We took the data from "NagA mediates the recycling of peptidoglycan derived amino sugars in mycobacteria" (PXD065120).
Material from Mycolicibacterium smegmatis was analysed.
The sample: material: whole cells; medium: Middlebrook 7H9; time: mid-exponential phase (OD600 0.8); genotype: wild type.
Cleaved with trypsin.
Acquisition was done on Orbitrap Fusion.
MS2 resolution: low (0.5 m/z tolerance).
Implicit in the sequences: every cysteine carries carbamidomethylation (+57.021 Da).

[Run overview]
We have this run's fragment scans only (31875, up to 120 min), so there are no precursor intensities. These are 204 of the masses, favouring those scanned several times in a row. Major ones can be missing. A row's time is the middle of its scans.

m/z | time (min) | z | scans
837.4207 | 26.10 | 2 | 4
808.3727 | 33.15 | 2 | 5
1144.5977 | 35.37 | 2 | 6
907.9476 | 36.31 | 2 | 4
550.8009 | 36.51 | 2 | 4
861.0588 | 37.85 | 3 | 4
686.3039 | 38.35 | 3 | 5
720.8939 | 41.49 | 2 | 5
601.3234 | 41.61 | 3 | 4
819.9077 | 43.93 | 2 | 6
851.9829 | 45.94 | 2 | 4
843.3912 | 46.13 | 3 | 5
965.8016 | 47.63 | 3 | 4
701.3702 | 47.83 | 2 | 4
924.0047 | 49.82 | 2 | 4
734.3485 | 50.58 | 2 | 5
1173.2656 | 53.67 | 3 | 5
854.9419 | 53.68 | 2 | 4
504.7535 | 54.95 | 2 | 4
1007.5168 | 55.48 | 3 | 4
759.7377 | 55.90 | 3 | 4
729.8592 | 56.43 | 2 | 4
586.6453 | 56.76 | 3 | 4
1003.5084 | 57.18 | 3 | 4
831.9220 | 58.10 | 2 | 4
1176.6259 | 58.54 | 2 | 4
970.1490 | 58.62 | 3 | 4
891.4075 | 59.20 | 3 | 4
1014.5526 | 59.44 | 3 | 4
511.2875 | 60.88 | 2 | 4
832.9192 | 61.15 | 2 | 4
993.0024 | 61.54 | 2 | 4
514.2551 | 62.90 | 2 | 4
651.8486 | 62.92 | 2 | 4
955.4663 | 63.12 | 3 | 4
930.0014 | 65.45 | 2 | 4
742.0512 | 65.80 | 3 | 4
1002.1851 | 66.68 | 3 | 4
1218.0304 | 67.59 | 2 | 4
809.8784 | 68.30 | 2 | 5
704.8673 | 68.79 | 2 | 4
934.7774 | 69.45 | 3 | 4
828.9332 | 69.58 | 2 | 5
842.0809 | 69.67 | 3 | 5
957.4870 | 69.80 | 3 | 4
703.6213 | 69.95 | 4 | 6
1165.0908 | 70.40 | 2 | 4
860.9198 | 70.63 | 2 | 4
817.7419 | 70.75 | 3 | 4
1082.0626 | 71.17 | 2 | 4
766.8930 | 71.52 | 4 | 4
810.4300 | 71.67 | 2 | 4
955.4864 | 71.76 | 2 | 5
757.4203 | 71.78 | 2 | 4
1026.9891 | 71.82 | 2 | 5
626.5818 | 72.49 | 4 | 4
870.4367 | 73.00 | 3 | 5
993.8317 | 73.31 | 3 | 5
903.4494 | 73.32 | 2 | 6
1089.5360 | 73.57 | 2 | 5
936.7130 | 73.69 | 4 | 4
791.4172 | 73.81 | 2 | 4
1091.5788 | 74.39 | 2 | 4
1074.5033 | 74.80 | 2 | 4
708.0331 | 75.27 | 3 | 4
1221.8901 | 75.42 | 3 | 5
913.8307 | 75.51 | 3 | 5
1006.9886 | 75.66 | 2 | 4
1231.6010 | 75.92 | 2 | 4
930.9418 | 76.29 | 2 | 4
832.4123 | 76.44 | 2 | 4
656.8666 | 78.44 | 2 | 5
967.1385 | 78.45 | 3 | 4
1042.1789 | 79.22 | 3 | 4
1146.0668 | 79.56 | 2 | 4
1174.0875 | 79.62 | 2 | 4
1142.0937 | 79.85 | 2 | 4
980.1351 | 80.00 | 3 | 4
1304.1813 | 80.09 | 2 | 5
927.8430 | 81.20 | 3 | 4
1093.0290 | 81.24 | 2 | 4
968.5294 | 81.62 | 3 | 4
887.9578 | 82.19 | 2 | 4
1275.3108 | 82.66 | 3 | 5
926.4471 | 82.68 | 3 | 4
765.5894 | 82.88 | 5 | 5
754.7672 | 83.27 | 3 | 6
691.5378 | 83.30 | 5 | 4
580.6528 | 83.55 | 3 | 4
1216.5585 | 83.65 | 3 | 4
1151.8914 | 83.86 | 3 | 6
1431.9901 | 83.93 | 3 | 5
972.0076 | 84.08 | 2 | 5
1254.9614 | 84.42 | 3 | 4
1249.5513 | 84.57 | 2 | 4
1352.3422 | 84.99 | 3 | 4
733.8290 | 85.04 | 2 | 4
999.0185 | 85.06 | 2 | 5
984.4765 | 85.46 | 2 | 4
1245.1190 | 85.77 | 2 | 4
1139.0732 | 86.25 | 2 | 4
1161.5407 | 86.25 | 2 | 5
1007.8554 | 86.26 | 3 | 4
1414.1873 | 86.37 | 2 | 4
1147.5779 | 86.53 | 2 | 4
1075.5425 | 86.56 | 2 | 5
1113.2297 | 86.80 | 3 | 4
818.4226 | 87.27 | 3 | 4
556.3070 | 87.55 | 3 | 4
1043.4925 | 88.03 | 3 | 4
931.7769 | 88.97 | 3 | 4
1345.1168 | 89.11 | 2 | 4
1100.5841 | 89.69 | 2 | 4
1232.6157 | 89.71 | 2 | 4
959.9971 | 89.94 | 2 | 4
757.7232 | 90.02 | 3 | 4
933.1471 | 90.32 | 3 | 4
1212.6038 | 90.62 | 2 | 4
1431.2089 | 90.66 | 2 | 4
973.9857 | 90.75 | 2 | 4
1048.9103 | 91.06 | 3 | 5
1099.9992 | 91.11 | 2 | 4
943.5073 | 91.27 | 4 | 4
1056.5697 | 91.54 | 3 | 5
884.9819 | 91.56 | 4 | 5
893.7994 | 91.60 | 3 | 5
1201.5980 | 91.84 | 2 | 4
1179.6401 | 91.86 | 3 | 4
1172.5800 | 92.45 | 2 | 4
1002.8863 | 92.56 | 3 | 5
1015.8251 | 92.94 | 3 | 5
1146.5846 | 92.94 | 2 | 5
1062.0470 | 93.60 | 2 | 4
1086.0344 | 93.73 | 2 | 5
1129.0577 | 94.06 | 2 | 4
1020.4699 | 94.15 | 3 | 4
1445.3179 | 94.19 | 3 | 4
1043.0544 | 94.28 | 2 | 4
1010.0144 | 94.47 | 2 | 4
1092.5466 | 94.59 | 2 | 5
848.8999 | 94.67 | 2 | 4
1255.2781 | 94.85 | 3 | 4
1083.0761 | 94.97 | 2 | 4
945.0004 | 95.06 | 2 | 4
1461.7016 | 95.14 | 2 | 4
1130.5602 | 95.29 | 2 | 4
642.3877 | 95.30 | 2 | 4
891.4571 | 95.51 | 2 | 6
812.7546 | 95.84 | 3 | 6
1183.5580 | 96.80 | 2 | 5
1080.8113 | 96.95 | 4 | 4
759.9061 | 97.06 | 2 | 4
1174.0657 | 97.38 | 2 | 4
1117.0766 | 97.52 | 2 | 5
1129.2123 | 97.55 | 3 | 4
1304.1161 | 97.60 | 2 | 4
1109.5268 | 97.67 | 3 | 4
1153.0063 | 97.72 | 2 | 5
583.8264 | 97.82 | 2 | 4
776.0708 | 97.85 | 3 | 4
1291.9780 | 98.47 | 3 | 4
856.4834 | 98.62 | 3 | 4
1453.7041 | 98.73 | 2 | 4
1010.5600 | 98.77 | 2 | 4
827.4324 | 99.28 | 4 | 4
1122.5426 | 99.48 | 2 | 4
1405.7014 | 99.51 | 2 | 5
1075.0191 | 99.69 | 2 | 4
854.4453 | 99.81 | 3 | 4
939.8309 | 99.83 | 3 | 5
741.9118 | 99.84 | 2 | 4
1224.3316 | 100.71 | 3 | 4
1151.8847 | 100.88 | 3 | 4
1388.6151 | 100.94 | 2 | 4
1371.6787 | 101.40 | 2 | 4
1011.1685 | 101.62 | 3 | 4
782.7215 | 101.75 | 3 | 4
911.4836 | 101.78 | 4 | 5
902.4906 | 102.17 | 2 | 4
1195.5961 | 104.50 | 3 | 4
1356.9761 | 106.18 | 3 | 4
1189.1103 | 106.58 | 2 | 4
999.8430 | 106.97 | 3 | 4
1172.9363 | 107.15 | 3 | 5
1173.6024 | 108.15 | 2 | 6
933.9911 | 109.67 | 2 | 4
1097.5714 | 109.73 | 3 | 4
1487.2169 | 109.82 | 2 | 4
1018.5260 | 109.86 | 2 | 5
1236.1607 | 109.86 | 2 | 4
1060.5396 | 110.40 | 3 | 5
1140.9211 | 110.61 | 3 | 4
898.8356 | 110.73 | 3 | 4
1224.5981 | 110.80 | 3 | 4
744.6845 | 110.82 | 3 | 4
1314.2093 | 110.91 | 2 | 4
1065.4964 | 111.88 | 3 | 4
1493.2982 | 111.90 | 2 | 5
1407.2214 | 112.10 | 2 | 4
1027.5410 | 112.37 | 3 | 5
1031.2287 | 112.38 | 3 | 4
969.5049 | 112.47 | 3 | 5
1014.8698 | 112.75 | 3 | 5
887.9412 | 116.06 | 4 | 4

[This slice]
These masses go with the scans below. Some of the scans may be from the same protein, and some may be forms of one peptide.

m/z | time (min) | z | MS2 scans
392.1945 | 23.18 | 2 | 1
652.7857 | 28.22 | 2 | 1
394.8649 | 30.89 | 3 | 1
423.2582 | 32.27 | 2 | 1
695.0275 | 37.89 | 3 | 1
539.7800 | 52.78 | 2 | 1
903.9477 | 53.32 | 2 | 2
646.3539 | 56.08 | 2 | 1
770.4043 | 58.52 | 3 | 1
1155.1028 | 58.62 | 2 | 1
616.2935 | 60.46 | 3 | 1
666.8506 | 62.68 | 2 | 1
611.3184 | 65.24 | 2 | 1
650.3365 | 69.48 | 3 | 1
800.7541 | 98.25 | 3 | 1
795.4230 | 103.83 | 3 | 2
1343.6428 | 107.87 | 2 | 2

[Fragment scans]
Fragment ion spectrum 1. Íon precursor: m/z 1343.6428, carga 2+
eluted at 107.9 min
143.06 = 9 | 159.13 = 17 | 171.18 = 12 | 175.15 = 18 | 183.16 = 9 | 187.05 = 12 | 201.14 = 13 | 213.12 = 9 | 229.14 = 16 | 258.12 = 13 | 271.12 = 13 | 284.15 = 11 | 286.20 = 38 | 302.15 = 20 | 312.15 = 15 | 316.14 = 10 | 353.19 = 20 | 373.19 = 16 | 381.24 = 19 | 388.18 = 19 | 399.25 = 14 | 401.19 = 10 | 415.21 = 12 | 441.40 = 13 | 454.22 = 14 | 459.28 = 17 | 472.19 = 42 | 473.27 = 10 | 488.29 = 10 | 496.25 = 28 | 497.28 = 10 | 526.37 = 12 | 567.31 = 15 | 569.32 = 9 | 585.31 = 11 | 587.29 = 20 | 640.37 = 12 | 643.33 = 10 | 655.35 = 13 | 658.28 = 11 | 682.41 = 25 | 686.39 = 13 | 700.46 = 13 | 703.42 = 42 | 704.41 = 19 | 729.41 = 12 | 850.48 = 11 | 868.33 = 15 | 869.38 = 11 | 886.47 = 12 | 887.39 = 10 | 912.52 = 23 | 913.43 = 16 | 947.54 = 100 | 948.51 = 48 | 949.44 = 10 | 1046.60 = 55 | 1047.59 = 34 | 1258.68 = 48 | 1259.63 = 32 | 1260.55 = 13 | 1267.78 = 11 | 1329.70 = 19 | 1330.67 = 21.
Peptide candidates:
1. EVGLDADWVDAADAPDVPFPFAGGVR (very strong)
Source protein: FAD dependent oxidoreductase (MSMEI_0621, I7FWQ6)
Ions assigned: {"159.13": "immonium W", "175.15": "y1", "201.14": "a2", "229.14": "b2", "258.12": "a3", "286.20": "b3", "381.24": "b4-18", "388.18": "y4", "399.25": "b4", "459.28": "y5", "496.25": "b5-18", "497.28": "b5-18 13C", "567.31": "b6-18", "585.31": "b6", "682.41": "b7-18", "686.39": "y7-17", "700.46": "b7", "703.42": "y7", "704.41": "y7 13C", "850.48": "y8", "868.33": "b8-18", "886.47": "b8", "947.54": "y9", "948.51": "y9 13C", "1046.60": "y10", "1047.59": "y10 13C", "1258.68": "y12", "1259.63": "y12 13C", "1329.70": "y13"}

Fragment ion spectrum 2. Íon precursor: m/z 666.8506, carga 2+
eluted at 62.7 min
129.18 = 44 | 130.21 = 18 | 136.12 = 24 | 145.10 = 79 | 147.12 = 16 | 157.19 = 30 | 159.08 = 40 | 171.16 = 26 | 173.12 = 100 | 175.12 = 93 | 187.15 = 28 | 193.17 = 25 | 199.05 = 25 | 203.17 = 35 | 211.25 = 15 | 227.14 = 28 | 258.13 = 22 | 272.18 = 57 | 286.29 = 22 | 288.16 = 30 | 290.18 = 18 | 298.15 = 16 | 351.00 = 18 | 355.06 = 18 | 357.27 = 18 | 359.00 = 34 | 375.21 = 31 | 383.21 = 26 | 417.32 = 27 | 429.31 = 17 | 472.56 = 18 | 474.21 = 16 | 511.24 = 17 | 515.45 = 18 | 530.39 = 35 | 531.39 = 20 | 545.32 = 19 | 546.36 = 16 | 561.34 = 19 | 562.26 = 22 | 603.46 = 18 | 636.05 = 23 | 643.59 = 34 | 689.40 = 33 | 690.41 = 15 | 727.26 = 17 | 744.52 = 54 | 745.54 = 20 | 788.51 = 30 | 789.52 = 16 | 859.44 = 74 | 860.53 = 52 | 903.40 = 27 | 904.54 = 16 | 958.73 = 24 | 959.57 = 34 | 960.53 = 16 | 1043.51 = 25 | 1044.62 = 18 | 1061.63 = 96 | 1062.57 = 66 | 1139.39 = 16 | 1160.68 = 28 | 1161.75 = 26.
Peptide candidates:
1. MRDAAAWSRIR (weak)
2. DALKCAEATVVR (very weak)
Source protein: Acetyltransferase, GNAT family protein (MSMEG_5469, A0R3G9), if the peptide is right
Ions assigned (first sequence): {"157.19": "y1-18", "159.08": "immonium W", "175.12": "y1", "288.16": "y2 or b2", "375.21": "a3", "474.21": "b4", "545.32": "b5", "788.51": "y6", "789.52": "y6 13C", "859.44": "y7", "860.53": "y7 13C"}

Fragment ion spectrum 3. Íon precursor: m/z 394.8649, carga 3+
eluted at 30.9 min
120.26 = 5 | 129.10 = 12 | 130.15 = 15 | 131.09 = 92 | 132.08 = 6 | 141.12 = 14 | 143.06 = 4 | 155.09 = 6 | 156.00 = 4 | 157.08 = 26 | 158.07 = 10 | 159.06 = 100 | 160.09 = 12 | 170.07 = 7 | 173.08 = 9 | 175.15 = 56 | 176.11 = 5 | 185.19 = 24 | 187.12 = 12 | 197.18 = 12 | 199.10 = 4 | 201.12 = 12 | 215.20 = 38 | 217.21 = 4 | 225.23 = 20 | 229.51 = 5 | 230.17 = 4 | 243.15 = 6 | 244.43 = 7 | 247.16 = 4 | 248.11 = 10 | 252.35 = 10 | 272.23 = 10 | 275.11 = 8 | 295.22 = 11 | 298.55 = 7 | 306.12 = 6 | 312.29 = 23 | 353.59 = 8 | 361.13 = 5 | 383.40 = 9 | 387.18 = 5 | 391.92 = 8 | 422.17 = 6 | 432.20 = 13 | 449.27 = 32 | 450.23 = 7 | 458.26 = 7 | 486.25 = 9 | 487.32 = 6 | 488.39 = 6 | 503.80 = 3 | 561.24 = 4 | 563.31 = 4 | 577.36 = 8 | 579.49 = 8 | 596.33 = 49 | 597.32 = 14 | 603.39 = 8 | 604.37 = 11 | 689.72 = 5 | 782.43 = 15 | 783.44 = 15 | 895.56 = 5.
Peptide candidates:
1. SAELWFHHR (very strong)
Source protein: DUF985 domain-containing protein (MSMEI_5464, I7GFJ5)
Ions assigned: {"131.09": "a2", "141.12": "b2-18", "157.08": "y1-18 or y2^2", "175.15": "y1", "201.12": "b4^2", "225.23": "y3^2", "295.22": "y2-17", "312.29": "y2", "391.92": "y5^2", "432.20": "y3-17", "449.27": "y3", "450.23": "y3 13C", "503.80": "y7-18^2", "596.33": "y4", "597.32": "y4 13C", "782.43": "y5", "895.56": "y6"}

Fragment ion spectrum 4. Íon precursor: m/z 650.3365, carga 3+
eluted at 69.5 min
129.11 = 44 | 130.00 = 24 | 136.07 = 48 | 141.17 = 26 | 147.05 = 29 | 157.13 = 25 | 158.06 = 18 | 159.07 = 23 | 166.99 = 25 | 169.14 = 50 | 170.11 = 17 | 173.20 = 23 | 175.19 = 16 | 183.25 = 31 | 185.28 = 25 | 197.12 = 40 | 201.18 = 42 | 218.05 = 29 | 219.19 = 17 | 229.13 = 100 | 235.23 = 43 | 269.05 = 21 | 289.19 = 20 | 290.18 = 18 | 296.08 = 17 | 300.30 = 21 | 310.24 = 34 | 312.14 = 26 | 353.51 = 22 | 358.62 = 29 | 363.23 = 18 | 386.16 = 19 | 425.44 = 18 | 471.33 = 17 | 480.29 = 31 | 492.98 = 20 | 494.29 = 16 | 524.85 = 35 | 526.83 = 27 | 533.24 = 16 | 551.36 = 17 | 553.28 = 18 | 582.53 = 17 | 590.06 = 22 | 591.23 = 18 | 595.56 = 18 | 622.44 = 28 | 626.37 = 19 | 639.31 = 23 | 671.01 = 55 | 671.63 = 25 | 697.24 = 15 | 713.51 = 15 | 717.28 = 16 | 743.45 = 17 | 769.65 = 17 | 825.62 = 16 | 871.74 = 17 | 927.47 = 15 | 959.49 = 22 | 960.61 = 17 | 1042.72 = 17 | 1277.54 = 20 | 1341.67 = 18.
Peptide candidates:
1. LDAPVIPHM[Oxidation]GWNVVDAAK (very strong)
Source protein: Imidazole glycerol phosphate synthase subunit HisH (hisH, I7FDK3)
Ions assigned: {"129.11": "y1-18", "147.05": "y1", "159.07": "immonium W", "201.18": "a2", "218.05": "y2", "229.13": "b2", "289.19": "y3", "300.30": "b3", "358.62": "y7^2", "386.16": "y4-18", "471.33": "y9-18^2", "480.29": "y9^2", "622.44": "y11^2", "671.01": "y12^2", "825.62": "y15^2", "959.49": "y9", "960.61": "y9 13C"}

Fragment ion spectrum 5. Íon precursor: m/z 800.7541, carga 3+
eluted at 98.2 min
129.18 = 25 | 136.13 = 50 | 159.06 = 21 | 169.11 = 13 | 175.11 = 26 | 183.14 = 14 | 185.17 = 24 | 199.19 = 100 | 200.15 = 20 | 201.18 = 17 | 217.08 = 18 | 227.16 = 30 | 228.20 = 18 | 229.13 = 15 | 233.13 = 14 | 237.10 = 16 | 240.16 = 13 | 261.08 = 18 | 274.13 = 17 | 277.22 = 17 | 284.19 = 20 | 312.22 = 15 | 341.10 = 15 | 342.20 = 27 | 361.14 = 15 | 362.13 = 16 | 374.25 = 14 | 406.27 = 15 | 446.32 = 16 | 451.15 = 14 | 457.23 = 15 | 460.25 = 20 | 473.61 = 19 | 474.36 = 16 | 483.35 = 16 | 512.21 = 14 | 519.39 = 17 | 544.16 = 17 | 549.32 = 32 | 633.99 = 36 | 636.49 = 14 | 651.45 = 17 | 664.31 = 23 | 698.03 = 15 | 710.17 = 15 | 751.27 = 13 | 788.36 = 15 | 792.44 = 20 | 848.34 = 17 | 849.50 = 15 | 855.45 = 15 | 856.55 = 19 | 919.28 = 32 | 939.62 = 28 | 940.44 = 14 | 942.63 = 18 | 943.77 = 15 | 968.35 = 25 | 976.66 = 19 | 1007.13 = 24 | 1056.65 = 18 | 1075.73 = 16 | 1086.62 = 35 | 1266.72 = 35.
Peptide candidates:
1. SAGTAILFLLM[Oxidation]PGQQSAWHTVR (strong)
Source protein: DUF985 domain-containing protein (MSMEI_5464, I7GFJ5)
Ions assigned: {"175.11": "y1", "274.13": "y2", "483.35": "b6-18", "512.21": "y4", "633.99": "y11^2", "856.55": "y7 or b9-18", "1007.13": "y17^2", "1266.72": "y11"}

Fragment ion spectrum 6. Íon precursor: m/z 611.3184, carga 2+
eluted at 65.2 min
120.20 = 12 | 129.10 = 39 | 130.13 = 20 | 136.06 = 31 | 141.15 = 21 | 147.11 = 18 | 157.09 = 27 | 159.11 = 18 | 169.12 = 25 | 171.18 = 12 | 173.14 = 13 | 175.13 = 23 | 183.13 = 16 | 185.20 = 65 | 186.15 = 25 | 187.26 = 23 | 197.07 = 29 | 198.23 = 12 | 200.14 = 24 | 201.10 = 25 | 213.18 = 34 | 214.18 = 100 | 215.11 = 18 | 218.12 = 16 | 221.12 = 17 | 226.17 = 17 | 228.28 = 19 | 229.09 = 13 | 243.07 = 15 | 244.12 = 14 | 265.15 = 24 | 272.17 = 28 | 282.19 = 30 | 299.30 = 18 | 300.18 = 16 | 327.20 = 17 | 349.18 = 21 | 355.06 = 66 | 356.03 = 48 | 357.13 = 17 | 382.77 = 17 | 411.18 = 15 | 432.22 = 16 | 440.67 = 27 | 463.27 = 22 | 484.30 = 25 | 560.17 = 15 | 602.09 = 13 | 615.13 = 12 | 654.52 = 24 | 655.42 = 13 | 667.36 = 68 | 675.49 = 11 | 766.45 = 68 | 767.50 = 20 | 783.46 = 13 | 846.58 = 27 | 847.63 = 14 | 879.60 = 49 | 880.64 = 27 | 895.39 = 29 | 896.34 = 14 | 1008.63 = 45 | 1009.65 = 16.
Peptide candidates:
1. VNLEVGFNMAK (very strong)
Source protein: FAD dependent oxidoreductase (MSMEI_0621, I7FWQ6)
Ions assigned: {"120.20": "immonium F", "129.10": "y1-18", "147.11": "y1", "197.07": "b2-17", "200.14": "y2-18", "214.18": "b2", "218.12": "y2", "299.30": "a3", "327.20": "b3", "349.18": "y3", "463.27": "y4", "667.36": "y6", "766.45": "y7", "767.50": "y7 13C", "895.39": "y8", "896.34": "y8 13C", "1008.63": "y9", "1009.65": "y9 13C"}

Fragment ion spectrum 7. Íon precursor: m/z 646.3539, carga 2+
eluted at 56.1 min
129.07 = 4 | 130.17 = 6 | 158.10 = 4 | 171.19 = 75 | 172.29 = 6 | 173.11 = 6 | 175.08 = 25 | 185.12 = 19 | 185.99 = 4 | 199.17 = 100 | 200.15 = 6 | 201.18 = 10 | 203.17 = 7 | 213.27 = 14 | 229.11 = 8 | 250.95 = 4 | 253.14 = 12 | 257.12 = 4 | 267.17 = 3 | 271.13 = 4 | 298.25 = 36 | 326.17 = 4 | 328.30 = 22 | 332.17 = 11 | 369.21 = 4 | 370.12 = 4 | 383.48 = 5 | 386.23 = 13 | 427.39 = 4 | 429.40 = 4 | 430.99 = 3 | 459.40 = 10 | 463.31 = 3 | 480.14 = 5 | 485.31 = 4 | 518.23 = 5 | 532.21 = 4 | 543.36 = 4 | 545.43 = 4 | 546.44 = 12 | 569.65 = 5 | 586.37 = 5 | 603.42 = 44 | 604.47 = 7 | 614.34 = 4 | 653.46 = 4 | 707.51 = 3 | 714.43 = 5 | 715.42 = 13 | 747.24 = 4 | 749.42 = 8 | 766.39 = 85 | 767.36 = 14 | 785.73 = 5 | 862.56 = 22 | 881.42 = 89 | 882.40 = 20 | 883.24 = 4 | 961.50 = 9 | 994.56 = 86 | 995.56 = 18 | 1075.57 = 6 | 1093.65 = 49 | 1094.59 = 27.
Peptide candidates:
1. VVVLDYGSGNLR (very strong)
Source protein: Imidazole glycerol phosphate synthase subunit HisH (hisH, I7FDK3)
Ions assigned: {"158.10": "y1-17", "171.19": "a2", "175.08": "y1", "199.17": "b2", "271.13": "y2-17", "298.25": "b3", "459.40": "y4", "546.44": "y5", "586.37": "y6-17", "603.42": "y6", "604.47": "y6 13C", "749.42": "y7-17", "766.39": "y7", "767.36": "y7 13C", "881.42": "y8", "882.40": "y8 13C", "994.56": "y9", "995.56": "y9 13C", "1075.57": "y10-18", "1093.65": "y10", "1094.59": "y10 13C"}

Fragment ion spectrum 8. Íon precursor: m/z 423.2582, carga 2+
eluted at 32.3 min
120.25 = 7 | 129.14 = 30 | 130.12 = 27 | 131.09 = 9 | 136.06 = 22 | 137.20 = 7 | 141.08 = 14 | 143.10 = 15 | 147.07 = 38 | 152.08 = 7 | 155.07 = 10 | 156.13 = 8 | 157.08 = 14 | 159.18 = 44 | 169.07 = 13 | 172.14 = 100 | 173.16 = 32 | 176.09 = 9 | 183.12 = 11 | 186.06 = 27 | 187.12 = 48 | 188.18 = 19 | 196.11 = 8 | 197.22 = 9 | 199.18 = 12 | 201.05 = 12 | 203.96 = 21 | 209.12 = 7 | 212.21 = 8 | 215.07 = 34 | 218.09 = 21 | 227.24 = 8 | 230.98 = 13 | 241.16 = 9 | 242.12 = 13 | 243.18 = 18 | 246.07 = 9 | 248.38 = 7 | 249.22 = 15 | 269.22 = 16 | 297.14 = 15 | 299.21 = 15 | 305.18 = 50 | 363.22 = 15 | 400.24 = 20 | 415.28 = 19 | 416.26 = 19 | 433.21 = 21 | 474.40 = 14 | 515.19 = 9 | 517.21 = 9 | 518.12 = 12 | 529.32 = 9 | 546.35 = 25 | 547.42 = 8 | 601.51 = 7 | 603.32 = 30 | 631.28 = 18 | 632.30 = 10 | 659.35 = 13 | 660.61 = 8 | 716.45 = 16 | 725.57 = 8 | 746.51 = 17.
Peptide candidates:
1. VSLLQGTK (very strong)
Source protein: FAD dependent oxidoreductase (MSMEI_0621, I7FWQ6)
Ions assigned: {"129.14": "y1-18", "147.07": "y1", "159.18": "a2", "169.07": "b2-18", "187.12": "b2", "305.18": "y3", "416.26": "y4-17", "433.21": "y4", "529.32": "y5-17", "546.35": "y5", "547.42": "y5 13C", "659.35": "y6", "746.51": "y7"}

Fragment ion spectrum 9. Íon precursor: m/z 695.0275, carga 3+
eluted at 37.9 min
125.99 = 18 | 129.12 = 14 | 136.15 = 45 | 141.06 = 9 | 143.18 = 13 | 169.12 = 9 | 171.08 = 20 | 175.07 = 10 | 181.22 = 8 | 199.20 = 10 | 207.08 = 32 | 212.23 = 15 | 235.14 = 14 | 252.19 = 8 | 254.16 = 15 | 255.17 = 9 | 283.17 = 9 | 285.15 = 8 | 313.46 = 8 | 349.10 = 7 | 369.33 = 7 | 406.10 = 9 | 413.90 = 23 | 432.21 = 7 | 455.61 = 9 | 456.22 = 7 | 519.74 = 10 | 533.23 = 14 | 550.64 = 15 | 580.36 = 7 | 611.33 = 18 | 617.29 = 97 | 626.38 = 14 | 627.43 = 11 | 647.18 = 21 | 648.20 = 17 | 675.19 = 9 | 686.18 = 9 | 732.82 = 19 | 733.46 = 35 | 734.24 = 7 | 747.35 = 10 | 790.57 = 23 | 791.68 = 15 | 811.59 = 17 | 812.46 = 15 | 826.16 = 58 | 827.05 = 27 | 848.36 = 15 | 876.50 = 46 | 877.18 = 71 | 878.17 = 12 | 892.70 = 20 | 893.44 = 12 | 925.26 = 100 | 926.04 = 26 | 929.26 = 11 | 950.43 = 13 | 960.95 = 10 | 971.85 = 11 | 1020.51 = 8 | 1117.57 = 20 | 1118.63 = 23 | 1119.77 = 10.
Peptide candidates:
1. YAPTADGDRLIVGGAGHTVGR (very strong)
Source protein: FAD dependent oxidoreductase (MSMEI_0621, I7FWQ6)
Ions assigned: {"136.15": "immonium Y", "175.07": "y1", "207.08": "a2", "235.14": "b2", "285.15": "y5^2", "349.10": "y7^2", "432.21": "y4", "455.61": "y10^2", "617.29": "y19^3", "626.38": "y6", "647.18": "y13^2", "732.82": "y15^2", "790.57": "y16^2", "811.59": "y9", "826.16": "y17^2", "876.50": "y18^2", "877.18": "b18^2", "925.26": "y19^2", "960.95": "y20^2"}

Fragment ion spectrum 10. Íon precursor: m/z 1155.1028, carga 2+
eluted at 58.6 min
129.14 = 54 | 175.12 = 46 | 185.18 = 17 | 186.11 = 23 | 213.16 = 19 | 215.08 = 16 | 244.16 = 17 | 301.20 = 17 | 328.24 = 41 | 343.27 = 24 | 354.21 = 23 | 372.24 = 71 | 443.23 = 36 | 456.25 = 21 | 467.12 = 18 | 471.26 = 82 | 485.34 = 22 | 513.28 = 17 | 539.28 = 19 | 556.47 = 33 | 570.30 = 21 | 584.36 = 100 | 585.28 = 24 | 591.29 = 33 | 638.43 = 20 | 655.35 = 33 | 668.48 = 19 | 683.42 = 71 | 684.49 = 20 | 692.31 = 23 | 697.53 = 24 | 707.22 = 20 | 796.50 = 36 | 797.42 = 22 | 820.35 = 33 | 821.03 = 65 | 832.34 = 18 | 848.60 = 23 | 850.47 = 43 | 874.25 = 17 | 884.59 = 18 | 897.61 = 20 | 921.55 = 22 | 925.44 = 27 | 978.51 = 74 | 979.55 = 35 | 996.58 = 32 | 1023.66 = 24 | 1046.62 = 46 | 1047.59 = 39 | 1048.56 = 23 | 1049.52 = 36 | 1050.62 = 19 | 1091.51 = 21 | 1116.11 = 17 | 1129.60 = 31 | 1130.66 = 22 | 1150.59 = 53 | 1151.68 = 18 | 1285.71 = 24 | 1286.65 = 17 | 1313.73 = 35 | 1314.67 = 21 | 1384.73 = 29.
Peptide candidates:
1. AGKDVLVLEAYTAGAGTTGNTTAK (very strong)
Source protein: FAD dependent oxidoreductase (MSMEI_0621, I7FWQ6)
Ions assigned: {"129.14": "b2 or y1-18", "301.20": "y3-18", "354.21": "b4-18", "372.24": "b4", "443.23": "a5", "471.26": "b5", "584.36": "b6", "585.28": "b6 13C", "591.29": "y6", "683.42": "b7", "684.49": "b7 13C", "692.31": "y7", "796.50": "b8", "797.42": "b8 13C", "832.34": "y9-18", "850.47": "y9", "897.61": "a9", "921.55": "y10", "925.44": "b9", "978.51": "y11", "979.55": "y11 13C", "996.58": "b10", "1046.62": "b22^2", "1049.52": "y12", "1050.62": "y12 13C", "1150.59": "y13", "1151.68": "y13 13C", "1313.73": "y14", "1384.73": "y15"}

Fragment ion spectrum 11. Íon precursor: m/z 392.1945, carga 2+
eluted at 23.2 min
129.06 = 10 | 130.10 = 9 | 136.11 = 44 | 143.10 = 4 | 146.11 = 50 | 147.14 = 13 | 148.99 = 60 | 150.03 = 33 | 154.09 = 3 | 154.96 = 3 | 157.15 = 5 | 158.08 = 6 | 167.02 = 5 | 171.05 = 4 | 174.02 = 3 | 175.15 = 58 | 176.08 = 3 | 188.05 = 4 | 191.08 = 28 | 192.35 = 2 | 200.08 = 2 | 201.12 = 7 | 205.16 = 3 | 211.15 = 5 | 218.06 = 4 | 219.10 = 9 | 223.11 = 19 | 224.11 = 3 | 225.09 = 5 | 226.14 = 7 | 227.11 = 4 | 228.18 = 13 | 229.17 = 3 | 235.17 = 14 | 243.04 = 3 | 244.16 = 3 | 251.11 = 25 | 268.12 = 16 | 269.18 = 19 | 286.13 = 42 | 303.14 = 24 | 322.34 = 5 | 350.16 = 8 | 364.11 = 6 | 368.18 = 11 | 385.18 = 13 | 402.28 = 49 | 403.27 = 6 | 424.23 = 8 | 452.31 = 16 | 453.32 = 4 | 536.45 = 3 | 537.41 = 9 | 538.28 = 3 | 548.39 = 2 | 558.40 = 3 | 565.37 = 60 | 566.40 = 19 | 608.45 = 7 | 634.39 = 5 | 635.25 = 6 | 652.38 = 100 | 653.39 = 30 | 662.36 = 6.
Peptide candidates: unassigned

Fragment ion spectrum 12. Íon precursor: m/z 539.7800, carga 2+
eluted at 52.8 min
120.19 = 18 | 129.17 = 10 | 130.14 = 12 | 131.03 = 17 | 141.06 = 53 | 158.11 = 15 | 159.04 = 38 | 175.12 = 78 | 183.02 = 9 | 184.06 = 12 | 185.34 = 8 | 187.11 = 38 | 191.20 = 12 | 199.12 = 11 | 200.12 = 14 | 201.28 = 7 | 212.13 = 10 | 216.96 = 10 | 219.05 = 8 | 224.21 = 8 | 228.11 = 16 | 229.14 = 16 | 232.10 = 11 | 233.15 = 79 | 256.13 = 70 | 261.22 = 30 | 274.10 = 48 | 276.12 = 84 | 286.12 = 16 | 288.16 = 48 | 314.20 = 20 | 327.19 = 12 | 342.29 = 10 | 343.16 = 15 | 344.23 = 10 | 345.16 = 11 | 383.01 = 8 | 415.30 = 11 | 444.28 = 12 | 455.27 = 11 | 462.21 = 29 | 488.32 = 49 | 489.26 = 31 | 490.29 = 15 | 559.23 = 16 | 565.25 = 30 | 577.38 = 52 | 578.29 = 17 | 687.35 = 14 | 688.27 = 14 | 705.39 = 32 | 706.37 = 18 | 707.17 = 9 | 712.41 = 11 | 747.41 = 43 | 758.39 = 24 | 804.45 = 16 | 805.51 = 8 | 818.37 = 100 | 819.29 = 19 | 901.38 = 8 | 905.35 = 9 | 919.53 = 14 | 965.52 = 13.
Peptide candidates:
1. LFAGLDADTR (very strong)
Source protein: Imidazole glycerol phosphate synthase subunit HisH (hisH, I7FDK3)
Ions assigned: {"120.19": "immonium F", "158.11": "y1-17", "175.12": "y1", "233.15": "a2", "261.22": "b2", "276.12": "y2", "314.20": "b3-18", "462.21": "y4", "559.23": "y5-18", "577.38": "y5", "578.29": "y5 13C", "747.41": "y7", "818.37": "y8", "819.29": "y8 13C", "965.52": "y9"}

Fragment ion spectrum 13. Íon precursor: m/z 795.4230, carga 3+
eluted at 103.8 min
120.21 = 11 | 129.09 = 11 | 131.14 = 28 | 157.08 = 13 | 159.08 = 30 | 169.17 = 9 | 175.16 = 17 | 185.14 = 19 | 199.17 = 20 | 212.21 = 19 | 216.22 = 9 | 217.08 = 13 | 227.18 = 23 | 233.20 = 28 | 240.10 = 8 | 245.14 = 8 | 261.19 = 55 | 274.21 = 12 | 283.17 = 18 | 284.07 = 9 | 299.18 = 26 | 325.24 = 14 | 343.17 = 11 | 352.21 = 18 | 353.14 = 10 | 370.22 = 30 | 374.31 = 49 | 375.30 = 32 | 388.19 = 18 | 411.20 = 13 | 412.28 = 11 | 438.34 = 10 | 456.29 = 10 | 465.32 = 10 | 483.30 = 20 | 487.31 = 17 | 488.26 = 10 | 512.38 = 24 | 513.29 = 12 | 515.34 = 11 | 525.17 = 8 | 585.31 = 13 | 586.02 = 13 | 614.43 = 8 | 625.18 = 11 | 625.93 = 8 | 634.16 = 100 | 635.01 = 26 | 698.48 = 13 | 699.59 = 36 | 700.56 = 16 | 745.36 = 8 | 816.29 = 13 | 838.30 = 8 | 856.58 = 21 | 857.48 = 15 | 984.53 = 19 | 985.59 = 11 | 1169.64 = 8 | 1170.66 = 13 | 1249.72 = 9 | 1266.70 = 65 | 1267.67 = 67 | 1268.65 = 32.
Against scan 5, the neutral mass is about 15.99 Da lighter. The peaks in common include that scan's y1, y2, y4, y11 and y11^2.
Peptide candidates:
1. SAGTAILFLLMPGQQSAWHTVR (very strong)
Source protein: DUF985 domain-containing protein (MSMEI_5464, I7GFJ5)
Ions assigned: {"120.21": "immonium F", "131.14": "a2", "175.16": "y1", "216.22": "b3", "274.21": "y2", "299.18": "b4-18", "370.22": "b5-18", "375.30": "y3", "388.19": "b5", "483.30": "b6-18", "512.38": "y4", "614.43": "b7", "634.16": "y11^2", "698.48": "y5", "699.59": "y12^2", "856.58": "y7 or b9-18", "984.53": "y8", "985.59": "y8 13C", "1169.64": "y10", "1266.70": "y11"}

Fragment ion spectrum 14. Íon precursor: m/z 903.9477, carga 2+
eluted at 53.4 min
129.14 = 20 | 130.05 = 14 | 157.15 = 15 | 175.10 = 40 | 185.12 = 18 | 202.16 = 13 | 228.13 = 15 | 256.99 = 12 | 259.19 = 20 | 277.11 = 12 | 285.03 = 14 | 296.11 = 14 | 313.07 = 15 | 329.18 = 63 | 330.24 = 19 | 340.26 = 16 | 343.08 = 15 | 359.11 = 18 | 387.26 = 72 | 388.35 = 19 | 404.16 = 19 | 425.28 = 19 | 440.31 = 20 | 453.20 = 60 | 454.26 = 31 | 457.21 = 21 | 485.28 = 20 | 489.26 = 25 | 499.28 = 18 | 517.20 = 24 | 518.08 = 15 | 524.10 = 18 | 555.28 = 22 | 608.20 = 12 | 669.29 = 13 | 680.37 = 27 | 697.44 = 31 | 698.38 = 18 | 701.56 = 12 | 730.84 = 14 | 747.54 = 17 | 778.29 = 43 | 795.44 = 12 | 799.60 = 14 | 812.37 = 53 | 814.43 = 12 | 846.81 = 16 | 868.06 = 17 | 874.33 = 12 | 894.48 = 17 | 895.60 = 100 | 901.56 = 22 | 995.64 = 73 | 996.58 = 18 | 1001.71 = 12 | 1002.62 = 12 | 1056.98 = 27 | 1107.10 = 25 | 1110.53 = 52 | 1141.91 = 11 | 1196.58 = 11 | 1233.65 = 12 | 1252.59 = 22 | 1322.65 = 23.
Peptide candidates:
1. RGDGVPDDGGVVAGPPWR (strong)
Source protein: FAD dependent oxidoreductase (MSMEI_0621, I7FWQ6)
Ions assigned: {"129.14": "a1", "157.15": "y1-18", "175.10": "y1", "329.18": "b3", "440.31": "y3-18", "457.21": "a5", "485.28": "b5", "555.28": "y4", "669.29": "a7", "680.37": "b7-17", "697.44": "b7", "698.38": "b7 13C", "812.37": "b8", "995.64": "y10", "996.58": "y10 13C", "1110.53": "y11", "1252.59": "b14", "1322.65": "y13"}

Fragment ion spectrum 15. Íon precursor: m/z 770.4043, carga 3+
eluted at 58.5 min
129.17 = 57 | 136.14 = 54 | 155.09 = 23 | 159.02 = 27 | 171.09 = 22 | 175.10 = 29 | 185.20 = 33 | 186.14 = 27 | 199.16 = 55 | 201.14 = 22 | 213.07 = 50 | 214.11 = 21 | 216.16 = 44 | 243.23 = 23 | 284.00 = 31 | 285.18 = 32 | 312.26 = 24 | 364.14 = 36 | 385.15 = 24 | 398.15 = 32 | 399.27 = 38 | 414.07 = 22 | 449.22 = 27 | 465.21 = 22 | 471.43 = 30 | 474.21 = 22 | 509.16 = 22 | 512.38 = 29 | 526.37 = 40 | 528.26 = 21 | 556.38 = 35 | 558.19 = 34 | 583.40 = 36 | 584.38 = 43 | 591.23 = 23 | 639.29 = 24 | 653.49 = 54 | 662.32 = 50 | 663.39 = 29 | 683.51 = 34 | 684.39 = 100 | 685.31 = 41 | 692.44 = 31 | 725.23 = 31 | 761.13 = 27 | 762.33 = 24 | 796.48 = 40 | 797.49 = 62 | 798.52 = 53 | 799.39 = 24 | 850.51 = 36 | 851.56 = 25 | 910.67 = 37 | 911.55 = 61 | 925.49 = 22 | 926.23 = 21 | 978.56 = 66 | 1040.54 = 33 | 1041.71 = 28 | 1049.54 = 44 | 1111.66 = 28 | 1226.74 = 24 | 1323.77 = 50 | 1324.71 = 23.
Same neutral mass as scan 10, at another charge and at about the same time. Recurring here: that scan's b7, b8, b9, y6, y7, y9, y11 and y12.
Peptide candidates:
1. AGKDVLVLEAYTAGAGTTGNTTAK (very strong)
Source protein: FAD dependent oxidoreductase (MSMEI_0621, I7FWQ6)
Ions assigned: {"136.14": "immonium Y", "201.14": "y2-17", "471.43": "b5", "584.38": "b6", "591.23": "y6", "683.51": "b7", "692.44": "y7", "796.48": "b8", "850.51": "y9", "851.56": "y9 13C", "925.49": "b9", "978.56": "y11", "1049.54": "y12"}

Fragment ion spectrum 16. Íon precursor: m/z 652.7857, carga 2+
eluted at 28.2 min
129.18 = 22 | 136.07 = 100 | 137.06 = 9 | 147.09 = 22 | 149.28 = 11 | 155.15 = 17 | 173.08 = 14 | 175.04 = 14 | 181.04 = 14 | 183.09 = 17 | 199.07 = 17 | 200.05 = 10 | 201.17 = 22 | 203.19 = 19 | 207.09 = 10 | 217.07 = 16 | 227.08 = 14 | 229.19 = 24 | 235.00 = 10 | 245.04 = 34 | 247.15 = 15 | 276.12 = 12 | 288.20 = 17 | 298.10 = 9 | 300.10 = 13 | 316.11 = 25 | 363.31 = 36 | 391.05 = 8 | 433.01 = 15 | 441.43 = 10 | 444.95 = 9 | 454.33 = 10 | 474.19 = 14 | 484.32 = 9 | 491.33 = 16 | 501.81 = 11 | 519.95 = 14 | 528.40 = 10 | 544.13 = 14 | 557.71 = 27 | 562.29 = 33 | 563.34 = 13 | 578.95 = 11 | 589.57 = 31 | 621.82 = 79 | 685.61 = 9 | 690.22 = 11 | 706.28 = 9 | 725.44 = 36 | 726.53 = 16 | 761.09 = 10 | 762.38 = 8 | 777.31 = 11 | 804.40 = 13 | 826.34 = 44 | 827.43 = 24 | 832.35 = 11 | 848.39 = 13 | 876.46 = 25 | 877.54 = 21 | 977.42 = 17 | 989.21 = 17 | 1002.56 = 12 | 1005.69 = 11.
Peptide candidates:
1. EDAYTYAQSEK (very strong)
Source protein: FAD dependent oxidoreductase (MSMEI_0621, I7FWQ6)
Ions assigned: {"136.07": "immonium Y", "147.09": "y1", "217.07": "a2", "227.08": "b2-18", "245.04": "b2", "276.12": "y2", "288.20": "a3", "298.10": "b3-18", "316.11": "b3", "363.31": "y3 or y6^2", "474.19": "y4-17", "491.33": "y4", "562.29": "y5", "563.34": "y5 13C", "725.44": "y6", "726.53": "y6 13C", "826.34": "y7", "827.43": "y7 13C"}

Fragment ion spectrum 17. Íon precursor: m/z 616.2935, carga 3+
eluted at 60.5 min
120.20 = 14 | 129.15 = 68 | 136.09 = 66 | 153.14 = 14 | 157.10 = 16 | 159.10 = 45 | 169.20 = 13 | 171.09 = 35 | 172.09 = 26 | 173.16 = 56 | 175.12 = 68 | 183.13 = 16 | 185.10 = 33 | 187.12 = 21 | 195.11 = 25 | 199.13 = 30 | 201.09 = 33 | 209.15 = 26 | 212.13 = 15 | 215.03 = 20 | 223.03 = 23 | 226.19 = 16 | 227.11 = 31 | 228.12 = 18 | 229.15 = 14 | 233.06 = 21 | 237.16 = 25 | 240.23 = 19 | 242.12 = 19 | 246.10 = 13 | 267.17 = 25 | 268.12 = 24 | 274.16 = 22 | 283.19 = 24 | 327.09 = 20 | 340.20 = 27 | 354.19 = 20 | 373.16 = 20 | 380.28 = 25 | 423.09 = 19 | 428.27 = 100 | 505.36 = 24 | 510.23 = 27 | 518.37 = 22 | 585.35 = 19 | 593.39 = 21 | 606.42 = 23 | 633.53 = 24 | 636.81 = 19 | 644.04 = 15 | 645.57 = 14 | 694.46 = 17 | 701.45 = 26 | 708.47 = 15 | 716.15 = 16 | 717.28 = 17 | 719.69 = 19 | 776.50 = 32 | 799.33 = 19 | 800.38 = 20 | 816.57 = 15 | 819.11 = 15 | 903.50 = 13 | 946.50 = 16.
Peptide candidates:
1. FYFVHSYAAQQWSGR (strong)
Source protein: Imidazole glycerol phosphate synthase subunit HisH (hisH, I7FDK3)
Ions assigned: {"120.20": "immonium F", "136.09": "immonium Y", "159.10": "immonium W", "175.12": "y1", "283.19": "a2", "505.36": "y4", "633.53": "y5", "694.46": "b5", "903.50": "y8"}

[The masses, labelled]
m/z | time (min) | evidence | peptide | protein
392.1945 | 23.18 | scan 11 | no label | -
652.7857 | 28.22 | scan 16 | EDAYTYAQSEK | FAD dependent oxidoreductase (I7FWQ6)
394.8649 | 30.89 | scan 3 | SAELWFHHR | DUF985 domain-containing protein (I7GFJ5)
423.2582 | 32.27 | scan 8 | VSLLQGTK | FAD dependent oxidoreductase (I7FWQ6)
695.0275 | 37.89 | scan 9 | YAPTADGDRLIVGGAGHTVGR | FAD dependent oxidoreductase (I7FWQ6)
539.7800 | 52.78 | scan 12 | LFAGLDADTR | hisH
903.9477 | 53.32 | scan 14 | RGDGVPDDGGVVAGPPWR | FAD dependent oxidoreductase (I7FWQ6)
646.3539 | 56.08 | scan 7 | VVVLDYGSGNLR | hisH
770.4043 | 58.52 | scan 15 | AGKDVLVLEAYTAGAGTTGNTTAK | FAD dependent oxidoreductase (I7FWQ6)
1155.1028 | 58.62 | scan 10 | AGKDVLVLEAYTAGAGTTGNTTAK | FAD dependent oxidoreductase (I7FWQ6)
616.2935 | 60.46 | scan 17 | FYFVHSYAAQQWSGR | hisH
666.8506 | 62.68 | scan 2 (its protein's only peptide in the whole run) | MRDAAAWSRIR (only a guess) | Acetyltransferase, GNAT family protein (A0R3G9), if the peptide is right (rests on one peptide)
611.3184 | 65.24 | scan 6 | VNLEVGFNMAK | FAD dependent oxidoreductase (I7FWQ6)
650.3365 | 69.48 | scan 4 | LDAPVIPHM[Oxidation]GWNVVDAAK | hisH
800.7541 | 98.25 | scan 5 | SAGTAILFLLM[Oxidation]PGQQSAWHTVR | DUF985 domain-containing protein (I7GFJ5)
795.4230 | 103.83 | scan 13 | SAGTAILFLLMPGQQSAWHTVR | DUF985 domain-containing protein (I7GFJ5)
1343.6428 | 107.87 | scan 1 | EVGLDADWVDAADAPDVPFPFAGGVR | FAD dependent oxidoreductase (I7FWQ6)

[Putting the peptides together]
- Scans 1, 6, 8, 9, 10, 14, 15 and 16: 7 peptides of FAD dependent oxidoreductase (MSMEI_0621, I7FWQ6). These scans cover residues 65-96, 137-147, 161-186, 299-319, 424-434 and 443-460 of its 522 residues.
- Scans 3, 5 and 13: 2 peptides of DUF985 domain-containing protein (MSMEI_5464, I7GFJ5). These scans cover residues 46-76 of its 148 residues.
- Scans 4, 7, 12 and 17: 4 peptides of Imidazole glycerol phosphate synthase subunit HisH (hisH, I7FDK3). These scans cover residues 5-16, 112-129 and 133-157 of its 205 residues.